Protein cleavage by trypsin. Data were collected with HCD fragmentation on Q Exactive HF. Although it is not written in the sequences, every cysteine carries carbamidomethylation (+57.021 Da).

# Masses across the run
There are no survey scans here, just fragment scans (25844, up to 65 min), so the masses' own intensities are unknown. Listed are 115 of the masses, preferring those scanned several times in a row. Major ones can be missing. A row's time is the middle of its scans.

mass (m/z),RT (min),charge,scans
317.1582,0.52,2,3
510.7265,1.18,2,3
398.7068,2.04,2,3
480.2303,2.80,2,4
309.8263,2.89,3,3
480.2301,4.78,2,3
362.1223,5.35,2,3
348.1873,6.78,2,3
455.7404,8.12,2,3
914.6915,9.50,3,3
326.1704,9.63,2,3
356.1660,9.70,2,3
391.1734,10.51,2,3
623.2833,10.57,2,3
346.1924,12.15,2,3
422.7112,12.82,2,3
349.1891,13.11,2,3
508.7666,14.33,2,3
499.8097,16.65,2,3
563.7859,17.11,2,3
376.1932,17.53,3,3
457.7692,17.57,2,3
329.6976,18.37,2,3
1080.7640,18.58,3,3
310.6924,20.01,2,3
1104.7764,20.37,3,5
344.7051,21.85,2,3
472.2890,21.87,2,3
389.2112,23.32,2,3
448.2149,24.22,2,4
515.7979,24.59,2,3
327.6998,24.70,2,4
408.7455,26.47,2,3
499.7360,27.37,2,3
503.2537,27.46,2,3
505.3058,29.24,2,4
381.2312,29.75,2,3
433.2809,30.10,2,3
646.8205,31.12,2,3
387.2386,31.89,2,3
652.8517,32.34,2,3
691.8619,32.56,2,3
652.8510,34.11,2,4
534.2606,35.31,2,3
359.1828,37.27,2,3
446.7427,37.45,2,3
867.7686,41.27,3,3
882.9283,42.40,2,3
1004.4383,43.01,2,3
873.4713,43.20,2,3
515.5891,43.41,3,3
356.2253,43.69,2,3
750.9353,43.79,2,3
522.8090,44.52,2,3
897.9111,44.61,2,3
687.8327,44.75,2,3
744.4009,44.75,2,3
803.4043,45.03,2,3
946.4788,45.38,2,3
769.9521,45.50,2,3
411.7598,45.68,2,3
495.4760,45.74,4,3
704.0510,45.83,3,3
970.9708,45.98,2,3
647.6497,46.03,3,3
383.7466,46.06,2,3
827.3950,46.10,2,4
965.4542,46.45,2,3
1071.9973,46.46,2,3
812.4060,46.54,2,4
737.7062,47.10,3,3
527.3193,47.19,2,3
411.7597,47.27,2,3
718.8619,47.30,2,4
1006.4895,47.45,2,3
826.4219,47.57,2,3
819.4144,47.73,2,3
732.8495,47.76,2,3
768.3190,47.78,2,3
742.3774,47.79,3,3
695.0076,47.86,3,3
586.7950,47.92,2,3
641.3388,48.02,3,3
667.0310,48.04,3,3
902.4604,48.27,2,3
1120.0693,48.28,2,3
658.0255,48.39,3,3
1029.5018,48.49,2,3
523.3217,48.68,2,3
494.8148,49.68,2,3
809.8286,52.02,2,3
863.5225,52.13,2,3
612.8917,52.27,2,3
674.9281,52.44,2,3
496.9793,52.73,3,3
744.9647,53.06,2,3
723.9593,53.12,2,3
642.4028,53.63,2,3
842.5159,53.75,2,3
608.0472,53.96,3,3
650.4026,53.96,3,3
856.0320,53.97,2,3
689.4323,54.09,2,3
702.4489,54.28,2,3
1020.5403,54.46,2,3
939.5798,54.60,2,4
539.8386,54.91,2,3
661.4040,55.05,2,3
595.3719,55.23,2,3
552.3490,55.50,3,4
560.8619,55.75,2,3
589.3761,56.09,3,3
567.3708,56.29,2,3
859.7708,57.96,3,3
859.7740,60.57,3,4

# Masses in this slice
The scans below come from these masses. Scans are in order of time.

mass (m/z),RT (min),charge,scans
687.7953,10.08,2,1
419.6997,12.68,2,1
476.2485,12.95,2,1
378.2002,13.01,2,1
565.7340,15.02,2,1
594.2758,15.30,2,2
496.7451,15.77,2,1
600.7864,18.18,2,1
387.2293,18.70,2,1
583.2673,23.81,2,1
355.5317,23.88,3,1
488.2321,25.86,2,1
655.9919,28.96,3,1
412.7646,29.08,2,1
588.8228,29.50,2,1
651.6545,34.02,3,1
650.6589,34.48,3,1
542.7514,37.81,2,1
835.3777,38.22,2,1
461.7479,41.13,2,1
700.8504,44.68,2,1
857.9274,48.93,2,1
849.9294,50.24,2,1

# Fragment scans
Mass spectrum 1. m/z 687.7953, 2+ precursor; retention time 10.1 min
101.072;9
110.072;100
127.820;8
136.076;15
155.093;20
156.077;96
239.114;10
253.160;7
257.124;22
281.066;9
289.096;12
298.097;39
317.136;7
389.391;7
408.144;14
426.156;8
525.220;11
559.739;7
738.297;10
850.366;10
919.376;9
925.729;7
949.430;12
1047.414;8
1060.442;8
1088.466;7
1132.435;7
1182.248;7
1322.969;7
Interpreted peaks: 156.077 y1 +H, 257.124 y2 +T, 850.366 y8, 949.430 y9 +V, 298.097 b2 +HC, 426.156 b3 +Q, 525.220 b4 +V, 919.376 b8, 1047.414 b9 +Q, 559.739 b10 2+ +A, 239.114 y2-H2O, 408.144 b3-H2O, 738.297 b7-H2O, 289.096 int CQ, 101.072 imm Q, 110.072 imm H, 136.076 imm Y
Peptide call: HCQVGSSYQATH (99%)

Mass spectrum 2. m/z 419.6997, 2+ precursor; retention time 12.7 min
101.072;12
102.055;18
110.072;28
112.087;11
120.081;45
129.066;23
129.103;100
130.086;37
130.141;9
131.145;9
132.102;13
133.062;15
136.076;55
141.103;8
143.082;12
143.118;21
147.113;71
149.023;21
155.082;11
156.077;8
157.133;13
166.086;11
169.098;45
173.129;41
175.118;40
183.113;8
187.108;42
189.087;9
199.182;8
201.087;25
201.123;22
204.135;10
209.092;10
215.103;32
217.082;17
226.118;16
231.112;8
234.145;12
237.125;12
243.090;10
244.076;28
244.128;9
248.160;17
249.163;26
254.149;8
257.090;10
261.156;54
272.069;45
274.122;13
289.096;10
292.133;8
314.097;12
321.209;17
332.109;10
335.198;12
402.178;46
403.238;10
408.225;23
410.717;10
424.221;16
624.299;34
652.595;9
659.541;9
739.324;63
Interpreted peaks: 147.113 y1 +K, 261.156 y2 +N, 408.225 y3 +F, 624.299 y5 +SE, 739.324 y6 +D, 215.103 b2 +VD, 129.103 y1-H2O, 130.086 y1-NH3, 244.128 y2-NH3, 187.108 a2, 314.097 int DSE-H2O, 332.109 int DSE, 102.055 imm E, 120.081 imm F
Peptide call: VDSEFNK (85%); or anything else (15%)

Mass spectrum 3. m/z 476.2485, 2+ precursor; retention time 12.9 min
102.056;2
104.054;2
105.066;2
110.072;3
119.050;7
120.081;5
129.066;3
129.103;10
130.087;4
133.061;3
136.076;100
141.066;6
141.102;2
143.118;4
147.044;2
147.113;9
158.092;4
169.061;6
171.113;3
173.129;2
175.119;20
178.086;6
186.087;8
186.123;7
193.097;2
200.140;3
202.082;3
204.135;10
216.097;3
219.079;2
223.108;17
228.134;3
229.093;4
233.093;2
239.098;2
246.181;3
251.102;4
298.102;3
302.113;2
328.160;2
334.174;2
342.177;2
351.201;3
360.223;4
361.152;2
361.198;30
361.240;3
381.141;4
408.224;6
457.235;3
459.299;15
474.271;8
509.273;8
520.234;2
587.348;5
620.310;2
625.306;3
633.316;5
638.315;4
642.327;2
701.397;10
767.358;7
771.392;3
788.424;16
Interpreted peaks: 147.113 y1 +K, 246.181 y2 +V, 360.223 y3 +N, 474.271 y4 +N, 587.348 y5 +I, 701.397 y6 +N, 351.201 y6 2+, 788.424 y7 +S, 251.102 b2 +YS, 129.103 y1-H2O, 130.087 y1-NH3, 457.235 y4-NH3, 771.392 y7-NH3, 233.093 b2-H2O, 223.108 a2, 200.140 int NI-CO, 202.082 int SN, 228.134 int NI, 229.093 int NN, 328.160 int NNV, 342.177 int NIN, 136.076 imm Y
Peptide call: YSNINNVK (99%)
Likely interfering peptide: ANEETGFGK (2+), giving 186.087 b2, 204.135 y2, 408.224 y4, 509.273 y5, 638.315 y6, 767.358 y7

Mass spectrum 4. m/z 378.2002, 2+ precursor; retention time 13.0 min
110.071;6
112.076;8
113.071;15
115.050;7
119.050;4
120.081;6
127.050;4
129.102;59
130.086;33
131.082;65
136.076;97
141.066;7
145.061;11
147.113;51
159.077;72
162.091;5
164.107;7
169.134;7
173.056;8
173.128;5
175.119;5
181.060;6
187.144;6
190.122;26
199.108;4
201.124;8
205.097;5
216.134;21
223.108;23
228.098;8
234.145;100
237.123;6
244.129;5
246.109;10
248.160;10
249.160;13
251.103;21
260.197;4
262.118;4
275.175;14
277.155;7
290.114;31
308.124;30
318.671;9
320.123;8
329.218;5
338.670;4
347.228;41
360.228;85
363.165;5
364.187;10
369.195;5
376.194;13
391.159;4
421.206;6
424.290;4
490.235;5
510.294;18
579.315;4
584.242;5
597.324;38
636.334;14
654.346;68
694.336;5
Interpreted peaks: 147.113 y1 +K, 234.145 y2 +S, 347.228 y3 +L, 510.294 y4 +Y, 597.324 y5 +S, 654.346 y6 +G, 159.077 b2 +TG, 246.109 b3 +S, 129.102 y1-H2O, 130.086 y1-NH3, 216.134 y2-H2O, 329.218 y3-H2O, 579.315 y5-H2O, 636.334 y6-H2O, 318.671 y6-H2O 2+, 141.066 b2-H2O, 228.098 b3-H2O, 391.159 b4-H2O, 131.082 a2, 369.195 parent-H2O 2+, 127.050 int GS-H2O, 145.061 int GS, 173.128 int LS-CO, 201.124 int LS, 223.108 int SY-CO, 249.160 int YL-CO, 251.103 int SY, 277.155 int YL, 290.114 int GSY-H2O, 308.124 int GSY, 364.187 int SYL, 421.206 int GSYL, 136.076 imm Y
Peptide call: TGSYLSK (99%)

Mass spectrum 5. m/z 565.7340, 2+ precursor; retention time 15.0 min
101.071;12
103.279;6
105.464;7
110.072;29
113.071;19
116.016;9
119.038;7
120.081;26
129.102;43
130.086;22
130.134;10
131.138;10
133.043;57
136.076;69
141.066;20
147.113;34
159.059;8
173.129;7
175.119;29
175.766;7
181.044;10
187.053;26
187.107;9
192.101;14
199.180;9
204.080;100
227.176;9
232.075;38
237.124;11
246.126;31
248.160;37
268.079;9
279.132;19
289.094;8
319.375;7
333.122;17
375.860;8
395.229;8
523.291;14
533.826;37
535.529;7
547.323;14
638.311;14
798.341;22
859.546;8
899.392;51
Interpreted peaks: 147.113 y1 +K, 248.160 y2 +T, 395.229 y3 +F, 523.291 y5 +GA, 638.311 y6 +D, 798.341 y7 +C, 899.392 y8 +T, 232.075 b2 +CA, 333.122 b3 +T, 129.102 y1-H2O, 130.086 y1-NH3, 133.043 a1, 204.080 a2, 120.081 imm F
Peptide call: CATCDGAFTK (99%)

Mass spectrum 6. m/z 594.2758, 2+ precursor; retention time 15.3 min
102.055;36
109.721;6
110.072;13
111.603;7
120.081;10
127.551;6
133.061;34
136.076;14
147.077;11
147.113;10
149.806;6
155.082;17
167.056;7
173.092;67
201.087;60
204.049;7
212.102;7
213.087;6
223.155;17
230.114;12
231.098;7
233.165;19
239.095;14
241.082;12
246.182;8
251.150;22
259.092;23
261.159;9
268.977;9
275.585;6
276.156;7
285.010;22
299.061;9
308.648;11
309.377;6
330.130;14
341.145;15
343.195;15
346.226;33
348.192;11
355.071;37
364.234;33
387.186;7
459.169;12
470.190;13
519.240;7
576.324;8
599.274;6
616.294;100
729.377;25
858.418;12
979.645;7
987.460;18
Interpreted peaks: 147.113 y1 +K, 276.156 y2 +E, 519.240 y4 +NE, 616.294 y5 +P, 308.648 y5 2+, 729.377 y6 +I, 858.418 y7 +E, 987.460 y8 +E, 201.087 b2 +AE, 330.130 b3 +E, 459.169 b4 +E, 387.186 y3-H2O, 599.274 y5-NH3, 173.092 a2, 341.145 int PNE, 470.190 int PNEE, 102.055 imm E
Peptide call: AEEEIPNEEK (99%)

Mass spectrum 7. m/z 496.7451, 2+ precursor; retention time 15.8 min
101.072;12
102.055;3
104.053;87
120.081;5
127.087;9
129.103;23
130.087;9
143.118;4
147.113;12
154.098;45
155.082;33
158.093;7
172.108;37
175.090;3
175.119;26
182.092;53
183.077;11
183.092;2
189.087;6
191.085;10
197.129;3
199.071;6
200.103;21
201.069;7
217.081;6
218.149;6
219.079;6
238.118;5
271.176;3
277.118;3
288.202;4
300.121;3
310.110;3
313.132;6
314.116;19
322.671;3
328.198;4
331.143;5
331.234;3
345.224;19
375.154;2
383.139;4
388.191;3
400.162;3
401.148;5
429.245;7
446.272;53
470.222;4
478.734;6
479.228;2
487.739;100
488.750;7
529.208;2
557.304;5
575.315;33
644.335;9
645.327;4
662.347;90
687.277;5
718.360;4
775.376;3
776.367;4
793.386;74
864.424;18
Interpreted peaks: 175.119 y1 +R, 288.202 y2 +I, 345.224 y3 +G, 446.272 y4 +T, 575.315 y5 +E, 662.347 y6 +S, 793.386 y7 +M, 864.424 y8 +A, 200.103 b2 +QA, 331.143 b3 +M, 158.093 y1-NH3, 271.176 y2-NH3, 328.198 y3-NH3, 429.245 y4-NH3, 557.304 y5-H2O, 644.335 y6-H2O, 322.671 y6-H2O 2+, 775.376 y7-H2O, 776.367 y7-NH3, 388.191 y7-H2O 2+, 182.092 b2-H2O, 183.077 b2-NH3, 313.132 b3-H2O, 314.116 b3-NH3, 400.162 b4-H2O, 401.148 b4-NH3, 529.208 b5-H2O, 687.277 b7-H2O, 101.072 a1, 172.108 a2, 487.739 parent-H2O 2+, 189.087 int SE-CO, 191.085 int MS-CO, 199.071 int SE-H2O, 201.069 int MS-H2O, 217.081 int SE, 219.079 int MS, 102.055 imm E, 104.053 imm M
Peptide call: QAMSETGIR (99%)

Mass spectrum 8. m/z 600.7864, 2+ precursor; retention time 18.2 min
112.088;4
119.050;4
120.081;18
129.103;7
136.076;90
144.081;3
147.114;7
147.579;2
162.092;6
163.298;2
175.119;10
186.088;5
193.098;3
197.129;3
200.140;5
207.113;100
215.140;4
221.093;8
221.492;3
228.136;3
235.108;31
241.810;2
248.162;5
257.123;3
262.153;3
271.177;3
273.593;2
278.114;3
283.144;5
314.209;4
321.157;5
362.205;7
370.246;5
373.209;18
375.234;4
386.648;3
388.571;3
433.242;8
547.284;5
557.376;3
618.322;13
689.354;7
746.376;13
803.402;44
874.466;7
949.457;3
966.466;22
Interpreted peaks: 147.114 y1 +K, 248.162 y2 +T, 362.205 y3 +N, 433.242 y4 +A, 547.284 y5 +N, 618.322 y6 +A, 689.354 y7 +A, 746.376 y8 +G, 803.402 y9 +G, 966.466 y10 +Y, 235.108 b2 +SF, 129.103 y1-H2O, 207.113 a2, 186.088 int AN, 193.098 int YG-CO, 221.093 int YG, 257.123 int AAN, 278.114 int YGG, 120.081 imm F, 136.076 imm Y
Peptide call: SFYGGAANANTK (99%)

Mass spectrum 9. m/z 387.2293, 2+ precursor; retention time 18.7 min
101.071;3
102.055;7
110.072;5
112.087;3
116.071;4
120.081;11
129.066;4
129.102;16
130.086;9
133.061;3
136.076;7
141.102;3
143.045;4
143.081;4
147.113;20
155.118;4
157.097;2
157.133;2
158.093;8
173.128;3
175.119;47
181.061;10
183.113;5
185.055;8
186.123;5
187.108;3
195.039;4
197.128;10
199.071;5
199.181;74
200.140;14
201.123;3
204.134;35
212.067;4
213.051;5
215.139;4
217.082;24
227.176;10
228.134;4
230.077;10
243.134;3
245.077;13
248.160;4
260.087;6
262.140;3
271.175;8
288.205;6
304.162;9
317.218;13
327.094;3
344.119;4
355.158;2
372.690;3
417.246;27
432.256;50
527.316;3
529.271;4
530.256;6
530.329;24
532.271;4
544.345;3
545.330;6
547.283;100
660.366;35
Interpreted peaks: 175.119 y1 +R, 288.205 y2 +I, 432.256 y4 +GS, 547.283 y5 +D, 660.366 y6 +I, 227.176 b2 +II, 158.093 y1-NH3, 271.175 y2-NH3, 529.271 y5-H2O, 530.256 y5-NH3, 199.181 a2, 173.128 int SI-CO, 183.113 int SI-H2O, 201.123 int SI, 260.087 int DGS, 112.087 imm R-NH3
Peptide call: IIDGSIR (95%)

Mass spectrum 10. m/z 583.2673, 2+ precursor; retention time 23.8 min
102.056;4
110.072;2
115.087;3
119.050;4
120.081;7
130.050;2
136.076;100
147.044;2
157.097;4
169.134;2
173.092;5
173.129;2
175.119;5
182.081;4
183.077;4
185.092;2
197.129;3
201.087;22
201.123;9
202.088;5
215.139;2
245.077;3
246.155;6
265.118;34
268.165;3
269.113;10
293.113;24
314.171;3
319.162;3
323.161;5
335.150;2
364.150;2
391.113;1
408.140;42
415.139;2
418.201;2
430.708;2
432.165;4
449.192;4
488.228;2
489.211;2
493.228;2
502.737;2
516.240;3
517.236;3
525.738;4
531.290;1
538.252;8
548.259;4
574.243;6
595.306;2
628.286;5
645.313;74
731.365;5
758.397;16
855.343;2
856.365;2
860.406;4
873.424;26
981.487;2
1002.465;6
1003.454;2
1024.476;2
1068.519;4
Interpreted peaks: 175.119 y1 +R, 335.150 y2 +C, 449.192 y3 +N, 548.259 y4 +V, 645.313 y5 +P, 323.161 y5 2+, 758.397 y6 +L, 873.424 y7 +D, 1002.465 y8 +E, 293.113 b2 +YE, 408.140 b3 +D, 432.165 y3-NH3, 628.286 y5-NH3, 493.228 y8-NH3 2+, 265.118 a2, 169.134 int PV-CO, 197.129 int PV, 245.077 int ED, 102.056 imm E, 136.076 imm Y
Peptide call: YEDLPVNCR (99%)

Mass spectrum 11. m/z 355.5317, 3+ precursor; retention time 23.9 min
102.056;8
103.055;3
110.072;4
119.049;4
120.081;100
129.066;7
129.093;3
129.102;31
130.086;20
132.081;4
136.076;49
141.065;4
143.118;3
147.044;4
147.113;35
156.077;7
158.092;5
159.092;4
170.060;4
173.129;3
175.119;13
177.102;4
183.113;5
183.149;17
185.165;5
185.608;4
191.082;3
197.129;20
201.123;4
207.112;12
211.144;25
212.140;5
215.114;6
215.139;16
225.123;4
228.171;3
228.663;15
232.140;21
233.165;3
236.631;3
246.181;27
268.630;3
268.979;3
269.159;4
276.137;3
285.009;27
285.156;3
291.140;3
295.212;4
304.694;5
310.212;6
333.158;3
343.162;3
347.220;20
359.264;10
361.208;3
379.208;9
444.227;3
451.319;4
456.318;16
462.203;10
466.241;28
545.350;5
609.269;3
Interpreted peaks: 147.113 y1 +K, 246.181 y2 +V, 359.264 y3 +L, 456.318 y4 +P, 228.663 y4 2+, 276.137 b2 +M[Oxidation]K, 333.158 b3 +G, 462.203 b4 +E, 609.269 b5 +F, 129.102 y1-H2O, 130.086 y1-NH3, 228.171 y2-H2O, 212.140 b2-CH4SO, 269.159 b3-CH4SO, 310.212 int PLV, 102.056 imm E, 120.081 imm F
Peptide call: M[Oxidation]KGEFPLVK (99%)

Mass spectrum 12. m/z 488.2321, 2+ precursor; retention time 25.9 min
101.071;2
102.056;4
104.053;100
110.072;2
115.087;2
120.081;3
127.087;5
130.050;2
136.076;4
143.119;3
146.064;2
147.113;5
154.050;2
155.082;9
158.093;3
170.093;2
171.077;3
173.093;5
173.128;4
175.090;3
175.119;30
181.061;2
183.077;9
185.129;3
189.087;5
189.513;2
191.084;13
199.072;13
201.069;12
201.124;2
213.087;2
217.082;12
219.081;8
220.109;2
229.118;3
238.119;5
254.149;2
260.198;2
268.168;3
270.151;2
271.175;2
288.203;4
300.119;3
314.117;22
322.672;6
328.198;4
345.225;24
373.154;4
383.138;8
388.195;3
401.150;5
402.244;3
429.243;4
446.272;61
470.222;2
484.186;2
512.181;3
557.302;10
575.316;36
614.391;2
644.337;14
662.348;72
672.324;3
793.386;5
Relative to scan 7, the neutral mass is about 17.03 Da lighter. Recurring here: scan 7's y1, y2, y3, y4, y5, y6 and y7. Moved by the same mass: scan 7's b2 to 183.077, b3 to 314.117.
Interpreted peaks: 175.119 y1 +R, 288.203 y2 +I, 345.225 y3 +G, 446.272 y4 +T, 575.316 y5 +E, 662.348 y6 +S, 793.386 y7 +M, 183.077 b2 +[Gln->pyro-Glu]-QA, 314.117 b3 +M, 401.150 b4 +S, 158.093 y1-NH3, 271.175 y2-NH3, 328.198 y3-NH3, 429.243 y4-NH3, 557.302 y5-H2O, 644.337 y6-H2O, 322.672 y6-H2O 2+, 388.195 y7-H2O 2+, 383.138 b4-H2O, 512.181 b5-H2O, 155.082 a2, 373.154 a4, 189.087 int SE-CO, 191.084 int MS-CO, 199.072 int SE-H2O, 201.069 int MS-H2O, 217.082 int SE, 219.081 int MS, 101.071 imm Q, 102.056 imm E, 104.053 imm M
Peptide call: [Gln->pyro-Glu]-QAMSETGIR (99%)

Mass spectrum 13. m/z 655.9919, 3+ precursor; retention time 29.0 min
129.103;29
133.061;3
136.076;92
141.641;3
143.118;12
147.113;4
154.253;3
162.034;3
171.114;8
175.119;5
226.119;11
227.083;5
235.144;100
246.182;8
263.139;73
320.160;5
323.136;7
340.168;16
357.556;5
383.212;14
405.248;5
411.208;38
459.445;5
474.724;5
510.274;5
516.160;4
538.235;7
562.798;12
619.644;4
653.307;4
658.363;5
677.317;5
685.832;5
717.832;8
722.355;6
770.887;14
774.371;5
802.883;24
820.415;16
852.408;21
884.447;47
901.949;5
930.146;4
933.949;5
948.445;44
Interpreted peaks: 175.119 y1 +R, 538.235 y4 +ESM[Oxidation], 722.355 y6 +AI, 948.445 y8 +PE, 474.724 y8 2+, 653.307 y11 2+ +DNK, 717.832 y12 2+ +E, 774.371 y13 2+ +I, 802.883 y14 2+ +G, 852.408 y15 2+ +V, 933.949 y16 2+ +Y, 263.139 b2 +VY, 884.447 y8-CH4SO, 685.832 y12-CH4SO 2+, 820.415 y15-CH4SO 2+, 901.949 y16-CH4SO 2+, 770.887 b14-NH3 2+, 235.144 a2, 143.118 int GI-CO, 171.114 int GI, 320.160 int YVG, 136.076 imm Y
Peptide call: VYVGIEDNKPEAIESM[Oxidation]R (99%)

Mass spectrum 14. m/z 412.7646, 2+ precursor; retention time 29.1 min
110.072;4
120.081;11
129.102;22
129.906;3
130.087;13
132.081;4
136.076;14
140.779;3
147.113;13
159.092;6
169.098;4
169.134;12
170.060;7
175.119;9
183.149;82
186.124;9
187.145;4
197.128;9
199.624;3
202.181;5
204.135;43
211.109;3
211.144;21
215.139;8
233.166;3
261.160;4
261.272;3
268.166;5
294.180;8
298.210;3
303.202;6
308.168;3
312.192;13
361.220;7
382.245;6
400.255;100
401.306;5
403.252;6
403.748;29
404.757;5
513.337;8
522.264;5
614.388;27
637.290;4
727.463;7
Interpreted peaks: 147.113 y1 +K, 204.135 y2 +G, 303.202 y3 +V, 400.255 y4 +P, 513.337 y5 +I, 614.388 y6 +T, 211.144 b2 +PI, 312.192 b3 +T, 129.102 y1-H2O, 130.087 y1-NH3, 186.124 y2-H2O, 382.245 y4-H2O, 294.180 b3-H2O, 183.149 a2, 169.134 int PV-CO, 187.145 int IT-CO, 197.128 int PV, 215.139 int IT
Peptide call: PITIPVGK (99%)

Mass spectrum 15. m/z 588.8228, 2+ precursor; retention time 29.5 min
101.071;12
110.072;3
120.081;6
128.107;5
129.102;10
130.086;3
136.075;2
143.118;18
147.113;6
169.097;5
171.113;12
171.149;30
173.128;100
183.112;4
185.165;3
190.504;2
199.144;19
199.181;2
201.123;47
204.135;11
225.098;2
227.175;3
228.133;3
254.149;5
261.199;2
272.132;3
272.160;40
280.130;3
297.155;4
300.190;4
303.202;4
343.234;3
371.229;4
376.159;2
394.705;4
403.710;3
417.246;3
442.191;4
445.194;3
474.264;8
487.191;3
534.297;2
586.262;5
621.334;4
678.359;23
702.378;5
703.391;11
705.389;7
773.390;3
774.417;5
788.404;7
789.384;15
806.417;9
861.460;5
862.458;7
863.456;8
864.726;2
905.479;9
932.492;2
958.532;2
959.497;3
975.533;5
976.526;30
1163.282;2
Interpreted peaks: 147.113 y1 +K, 204.135 y2 +G, 303.202 y3 +V, 417.246 y4 +N, 474.264 y5 +G, 621.334 y6 +F, 678.359 y7 +G, 806.417 y8 +Q, 403.710 y8 2+, 905.479 y9 +V, 976.526 y10 +A, 201.123 b2 +TV, 272.160 b3 +A, 371.229 b4 +V, 129.102 y1-H2O, 130.086 y1-NH3, 789.384 y8-NH3, 959.497 y10-NH3, 183.112 b2-H2O, 254.149 b3-H2O, 173.128 a2, 343.234 a4, 143.118 int VA-CO, 171.113 int VA, 228.133 int VQ, 376.159 int GFGN, 101.071 imm Q, 120.081 imm F
Peptide call: TVAVQGFGNVGK (99%)

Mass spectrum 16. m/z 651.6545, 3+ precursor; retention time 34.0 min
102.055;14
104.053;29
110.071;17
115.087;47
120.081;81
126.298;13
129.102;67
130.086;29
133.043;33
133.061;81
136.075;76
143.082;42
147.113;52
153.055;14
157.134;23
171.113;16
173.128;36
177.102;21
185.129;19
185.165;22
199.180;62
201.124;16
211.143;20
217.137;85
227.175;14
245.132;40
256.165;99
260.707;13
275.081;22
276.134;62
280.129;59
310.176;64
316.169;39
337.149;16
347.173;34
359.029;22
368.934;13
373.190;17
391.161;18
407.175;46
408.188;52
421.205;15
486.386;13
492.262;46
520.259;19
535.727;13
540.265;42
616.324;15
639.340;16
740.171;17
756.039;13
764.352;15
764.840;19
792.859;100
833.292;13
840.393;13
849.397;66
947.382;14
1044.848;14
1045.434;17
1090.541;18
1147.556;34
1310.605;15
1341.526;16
Interpreted peaks: 147.113 y1 +K, 310.176 y2 +Y, 540.265 y4 +TE, 639.340 y5 +V, 1090.541 y9, 764.352 y13 2+, 792.859 y14 2+ +G, 849.397 y15 2+ +I, 143.082 b2 +AA, 256.165 b3 +I, 129.102 y1-H2O, 130.086 y1-NH3, 421.205 y3-H2O, 840.393 y15-H2O 2+, 115.087 a2, 275.081 int GGC, 102.055 imm E, 110.071 imm H, 133.043 imm C(cam), 136.075 imm Y
Peptide call: AAIIGGCYGHSNLVTEYK (99%)

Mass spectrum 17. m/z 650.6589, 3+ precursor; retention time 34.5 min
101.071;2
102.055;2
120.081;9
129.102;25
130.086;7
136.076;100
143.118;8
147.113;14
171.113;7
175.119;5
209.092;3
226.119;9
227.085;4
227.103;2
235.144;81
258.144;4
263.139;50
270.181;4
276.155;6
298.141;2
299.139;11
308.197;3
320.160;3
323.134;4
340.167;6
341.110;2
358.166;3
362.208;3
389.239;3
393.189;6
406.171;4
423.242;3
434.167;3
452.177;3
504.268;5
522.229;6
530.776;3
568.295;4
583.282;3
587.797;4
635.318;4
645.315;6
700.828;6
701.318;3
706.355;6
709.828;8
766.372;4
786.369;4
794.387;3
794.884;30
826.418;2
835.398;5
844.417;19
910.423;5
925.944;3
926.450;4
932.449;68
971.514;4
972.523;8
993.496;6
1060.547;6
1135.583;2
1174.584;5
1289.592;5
Against scan 13, the neutral mass is about 16.00 Da lighter. The peaks in common include scan 13's b2 and y1. Shifted by that mass, divided by the ion's charge: that scan's y4 to 522.229, y6 to 706.355, y8 to 932.449, y11 2+ to 645.315, y12 2+ to 709.828.
Interpreted peaks: 175.119 y1 +R, 393.189 y3 +SM, 522.229 y4 +E, 635.318 y5 +I, 706.355 y6 +A, 835.398 y7 +E, 932.449 y8 +P, 1060.547 y9 +K, 530.776 y9 2+, 1174.584 y10 +N, 587.797 y10 2+, 645.315 y11 2+ +D, 709.828 y12 2+ +E, 766.372 y13 2+ +I, 794.884 y14 2+ +G, 844.417 y15 2+ +V, 925.944 y16 2+ +Y, 263.139 b2 +VY, 362.208 b3 +V, 700.828 y12-H2O 2+, 701.318 y12-NH3 2+, 786.369 y14-NH3 2+, 235.144 a2, 143.118 int GI-CO, 171.113 int GI, 209.092 int PE-H2O, 227.103 int PE, 270.181 int VGI, 298.141 int PEA, 320.160 int YVG, 102.055 imm E, 136.076 imm Y, 926.450 y16 2+ 13C
Peptide call: VYVGIEDNKPEAIESMR (99%)

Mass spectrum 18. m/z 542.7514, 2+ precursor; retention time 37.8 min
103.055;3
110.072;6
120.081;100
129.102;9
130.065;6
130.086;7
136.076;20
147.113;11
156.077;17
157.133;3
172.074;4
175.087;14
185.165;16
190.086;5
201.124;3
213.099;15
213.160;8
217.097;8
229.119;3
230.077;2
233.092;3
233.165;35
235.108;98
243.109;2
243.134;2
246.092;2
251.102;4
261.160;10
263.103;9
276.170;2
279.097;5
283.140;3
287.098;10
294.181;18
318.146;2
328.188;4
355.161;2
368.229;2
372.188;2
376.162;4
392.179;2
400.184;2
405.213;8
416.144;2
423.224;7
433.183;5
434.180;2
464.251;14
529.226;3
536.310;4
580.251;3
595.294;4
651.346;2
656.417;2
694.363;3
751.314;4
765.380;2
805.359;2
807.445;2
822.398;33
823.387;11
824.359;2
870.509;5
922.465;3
Interpreted peaks: 147.113 y1 +K, 294.181 y2 +F, 423.224 y3 +E, 536.310 y4 +I, 765.380 y6 +ND, 822.398 y7 +G, 263.103 b2 +DF, 129.102 y1-H2O, 130.086 y1-NH3, 276.170 y2-H2O, 405.213 y3-H2O, 235.108 a2, 201.124 int DI-CO, 229.119 int DI, 230.077 int ND, 243.134 int IE, 287.098 int GND, 400.184 int GNDI, 120.081 imm F
Peptide call: DFGNDIEFK (99%)

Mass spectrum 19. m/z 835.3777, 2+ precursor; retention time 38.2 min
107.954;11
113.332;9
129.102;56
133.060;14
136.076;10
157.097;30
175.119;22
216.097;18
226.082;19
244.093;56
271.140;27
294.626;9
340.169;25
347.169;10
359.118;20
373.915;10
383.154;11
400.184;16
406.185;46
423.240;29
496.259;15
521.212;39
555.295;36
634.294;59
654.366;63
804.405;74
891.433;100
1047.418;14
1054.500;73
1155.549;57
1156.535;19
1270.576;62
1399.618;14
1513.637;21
Interpreted peaks: 175.119 y1 +R, 406.185 y3 +CA, 521.212 y4 +D, 634.294 y5 +L, 804.405 y7 +GI, 891.433 y8 +S, 1054.500 y9 +Y, 1155.549 y10 +T, 1270.576 y11 +D, 1399.618 y12 +E, 1513.637 y13 +N, 157.097 b2 +GV, 271.140 b3 +N, 400.184 b4 +E, 383.154 b4-NH3, 129.102 a2, 216.097 int NE-CO, 226.082 int NE-H2O, 244.093 int NE, 359.118 int NED, 136.076 imm Y
Peptide call: GVNEDTYSGILDCAR (99%)

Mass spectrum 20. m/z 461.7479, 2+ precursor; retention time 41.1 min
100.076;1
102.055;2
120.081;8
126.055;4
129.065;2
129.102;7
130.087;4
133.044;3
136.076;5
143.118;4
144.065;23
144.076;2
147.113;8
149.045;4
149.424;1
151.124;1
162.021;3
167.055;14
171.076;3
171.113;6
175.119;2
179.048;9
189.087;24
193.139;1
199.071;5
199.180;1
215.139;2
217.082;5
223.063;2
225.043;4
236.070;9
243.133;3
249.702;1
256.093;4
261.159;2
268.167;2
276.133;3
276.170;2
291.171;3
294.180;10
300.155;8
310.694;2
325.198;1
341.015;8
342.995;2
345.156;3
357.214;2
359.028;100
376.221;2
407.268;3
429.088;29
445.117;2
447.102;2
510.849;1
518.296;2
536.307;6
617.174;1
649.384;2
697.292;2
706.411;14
Interpreted peaks: 147.113 y1 +K, 294.180 y2 +F, 407.268 y3 +L, 536.307 y4 +E, 649.384 y5 +I, 325.198 y5 2+, 706.411 y6 +G, 217.082 b2 +DT, 129.102 y1-H2O, 130.087 y1-NH3, 276.170 y2-H2O, 518.296 y4-H2O, 199.071 b2-H2O, 256.093 b3-H2O, 189.087 a2, 300.155 int GIE, 102.055 imm E, 120.081 imm F
Peptide call: DTGIELFK (99%)

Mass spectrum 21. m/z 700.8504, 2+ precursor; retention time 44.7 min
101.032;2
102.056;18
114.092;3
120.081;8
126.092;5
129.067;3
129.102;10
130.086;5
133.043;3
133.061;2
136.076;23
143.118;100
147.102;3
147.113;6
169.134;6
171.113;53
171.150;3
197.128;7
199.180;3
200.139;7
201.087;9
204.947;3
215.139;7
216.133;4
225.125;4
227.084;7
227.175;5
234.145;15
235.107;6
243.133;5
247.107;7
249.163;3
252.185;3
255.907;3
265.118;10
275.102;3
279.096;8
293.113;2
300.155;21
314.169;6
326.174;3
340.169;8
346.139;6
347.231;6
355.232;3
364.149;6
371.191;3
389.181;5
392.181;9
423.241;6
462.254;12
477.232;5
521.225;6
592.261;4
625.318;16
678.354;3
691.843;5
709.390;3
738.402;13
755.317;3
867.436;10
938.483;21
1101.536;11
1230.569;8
Interpreted peaks: 147.113 y1 +K, 234.145 y2 +S, 347.231 y3 +I, 462.254 y4 +D, 625.318 y5 +Y, 738.402 y6 +L, 867.436 y7 +E, 938.483 y8 +A, 1101.536 y9 +Y, 171.113 b2 +GI, 300.155 b3 +E, 129.102 y1-H2O, 130.086 y1-NH3, 216.133 y2-H2O, 143.118 a2, 691.843 parent-H2O 2+, 201.087 int AE, 215.139 int IE-CO, 225.125 int IE-H2O, 235.107 int YA, 243.133 int IE, 265.118 int EY-CO, 275.102 int EY-H2O, 279.096 int YD, 293.113 int EY, 314.169 int AEL, 346.139 int EYA-H2O, 364.149 int EYA, 392.181 int LYD, 477.232 int IEYA, 521.225 int ELYD, 102.056 imm E, 136.076 imm Y
Peptide call: GIEYAELYDISK (99%)

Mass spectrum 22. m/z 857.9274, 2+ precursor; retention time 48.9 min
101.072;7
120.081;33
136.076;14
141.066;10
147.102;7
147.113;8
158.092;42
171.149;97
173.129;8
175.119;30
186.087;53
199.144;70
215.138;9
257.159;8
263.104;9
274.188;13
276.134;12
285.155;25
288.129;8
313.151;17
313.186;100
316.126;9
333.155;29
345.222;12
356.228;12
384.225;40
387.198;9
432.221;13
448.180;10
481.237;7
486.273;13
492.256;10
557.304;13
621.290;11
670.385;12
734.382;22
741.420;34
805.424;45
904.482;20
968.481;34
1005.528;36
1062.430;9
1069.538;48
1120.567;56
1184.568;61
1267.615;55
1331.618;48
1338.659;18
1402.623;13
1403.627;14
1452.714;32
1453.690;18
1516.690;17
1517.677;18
Interpreted peaks: 175.119 y1 +R, 274.188 y2 +V, 345.222 y3 +A, 492.256 y4 +M[Oxidation], 734.382 y6 +LE, 805.424 y7 +A, 968.481 y8 +Y, 1069.538 y9 +T, 1184.568 y10 +D, 1331.618 y11 +F, 1516.690 y13 +NA, 199.144 b2 +VV, 313.186 b3 +N, 384.225 b4 +A, 158.092 y1-NH3, 257.159 y2-NH3, 557.304 y5-CH4SO, 670.385 y6-CH4SO, 741.420 y7-CH4SO, 904.482 y8-CH4SO, 1005.528 y9-CH4SO, 1120.567 y10-CH4SO, 1338.659 y12-CH4SO, 1452.714 y13-CH4SO, 171.149 a2, 356.228 a4, 186.087 int NA, 263.104 int FD, 285.155 int VNA, 333.155 int NAF, 432.221 int VNAF, 448.180 int NAFD, 120.081 imm F, 136.076 imm Y
Peptide call: VVNAFDTYALEM[Oxidation]AVR (99%)

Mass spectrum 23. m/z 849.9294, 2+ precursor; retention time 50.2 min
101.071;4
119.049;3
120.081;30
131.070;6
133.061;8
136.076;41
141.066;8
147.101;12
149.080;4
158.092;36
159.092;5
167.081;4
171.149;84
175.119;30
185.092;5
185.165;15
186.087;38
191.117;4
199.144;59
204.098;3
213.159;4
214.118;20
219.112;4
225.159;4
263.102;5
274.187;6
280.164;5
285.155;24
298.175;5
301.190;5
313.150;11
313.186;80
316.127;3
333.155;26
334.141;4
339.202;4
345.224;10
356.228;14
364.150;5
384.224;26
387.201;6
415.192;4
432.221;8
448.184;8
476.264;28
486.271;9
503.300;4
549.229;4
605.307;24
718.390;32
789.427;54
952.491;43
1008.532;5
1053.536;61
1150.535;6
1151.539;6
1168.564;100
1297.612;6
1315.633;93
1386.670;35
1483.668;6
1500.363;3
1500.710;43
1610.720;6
Relative to scan 22, the neutral mass is about 16.00 Da lighter. Recurring here: that scan's b2, b3, b4, y1, y2 and y3. Moved by the same mass: scan 22's y4 to 476.264, y6 to 718.390, y7 to 789.427, y8 to 952.491, y9 to 1053.536.
Interpreted peaks: 175.119 y1 +R, 274.187 y2 +V, 345.224 y3 +A, 476.264 y4 +M, 605.307 y5 +E, 718.390 y6 +L, 789.427 y7 +A, 952.491 y8 +Y, 1053.536 y9 +T, 1168.564 y10 +D, 1315.633 y11 +F, 1386.670 y12 +A, 1500.710 y13 +N, 199.144 b2 +VV, 313.186 b3 +N, 384.224 b4 +A, 158.092 y1-NH3, 1151.539 y10-NH3, 1297.612 y11-H2O, 171.149 a2, 356.228 a4, 186.087 int NA, 191.117 int AF-CO, 214.118 int VN, 219.112 int AF, 263.102 int FD, 285.155 int VNA, 333.155 int NAF, 334.141 int AFD, 364.150 int FDT, 432.221 int VNAF, 448.184 int NAFD, 120.081 imm F, 136.076 imm Y
Peptide call: VVNAFDTYALEMAVR (99%)

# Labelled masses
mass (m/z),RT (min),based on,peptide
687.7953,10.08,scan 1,HCQVGSSYQATH
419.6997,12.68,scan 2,VDSEFNK
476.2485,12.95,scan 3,YSNINNVK
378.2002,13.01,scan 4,TGSYLSK
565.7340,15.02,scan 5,CATCDGAFTK
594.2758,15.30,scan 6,AEEEIPNEEK
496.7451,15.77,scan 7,QAMSETGIR
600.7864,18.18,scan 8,SFYGGAANANTK
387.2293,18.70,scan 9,IIDGSIR
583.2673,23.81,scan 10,YEDLPVNCR
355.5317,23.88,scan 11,M[Oxidation]KGEFPLVK
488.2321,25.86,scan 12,[Gln->pyro-Glu]-QAMSETGIR
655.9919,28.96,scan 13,VYVGIEDNKPEAIESM[Oxidation]R
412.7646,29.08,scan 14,PITIPVGK
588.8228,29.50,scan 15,TVAVQGFGNVGK
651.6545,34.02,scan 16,AAIIGGCYGHSNLVTEYK
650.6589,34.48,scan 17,VYVGIEDNKPEAIESMR
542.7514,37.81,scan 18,DFGNDIEFK
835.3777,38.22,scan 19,GVNEDTYSGILDCAR
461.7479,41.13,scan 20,DTGIELFK
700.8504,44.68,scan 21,GIEYAELYDISK
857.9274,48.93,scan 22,VVNAFDTYALEM[Oxidation]AVR
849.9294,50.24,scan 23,VVNAFDTYALEMAVR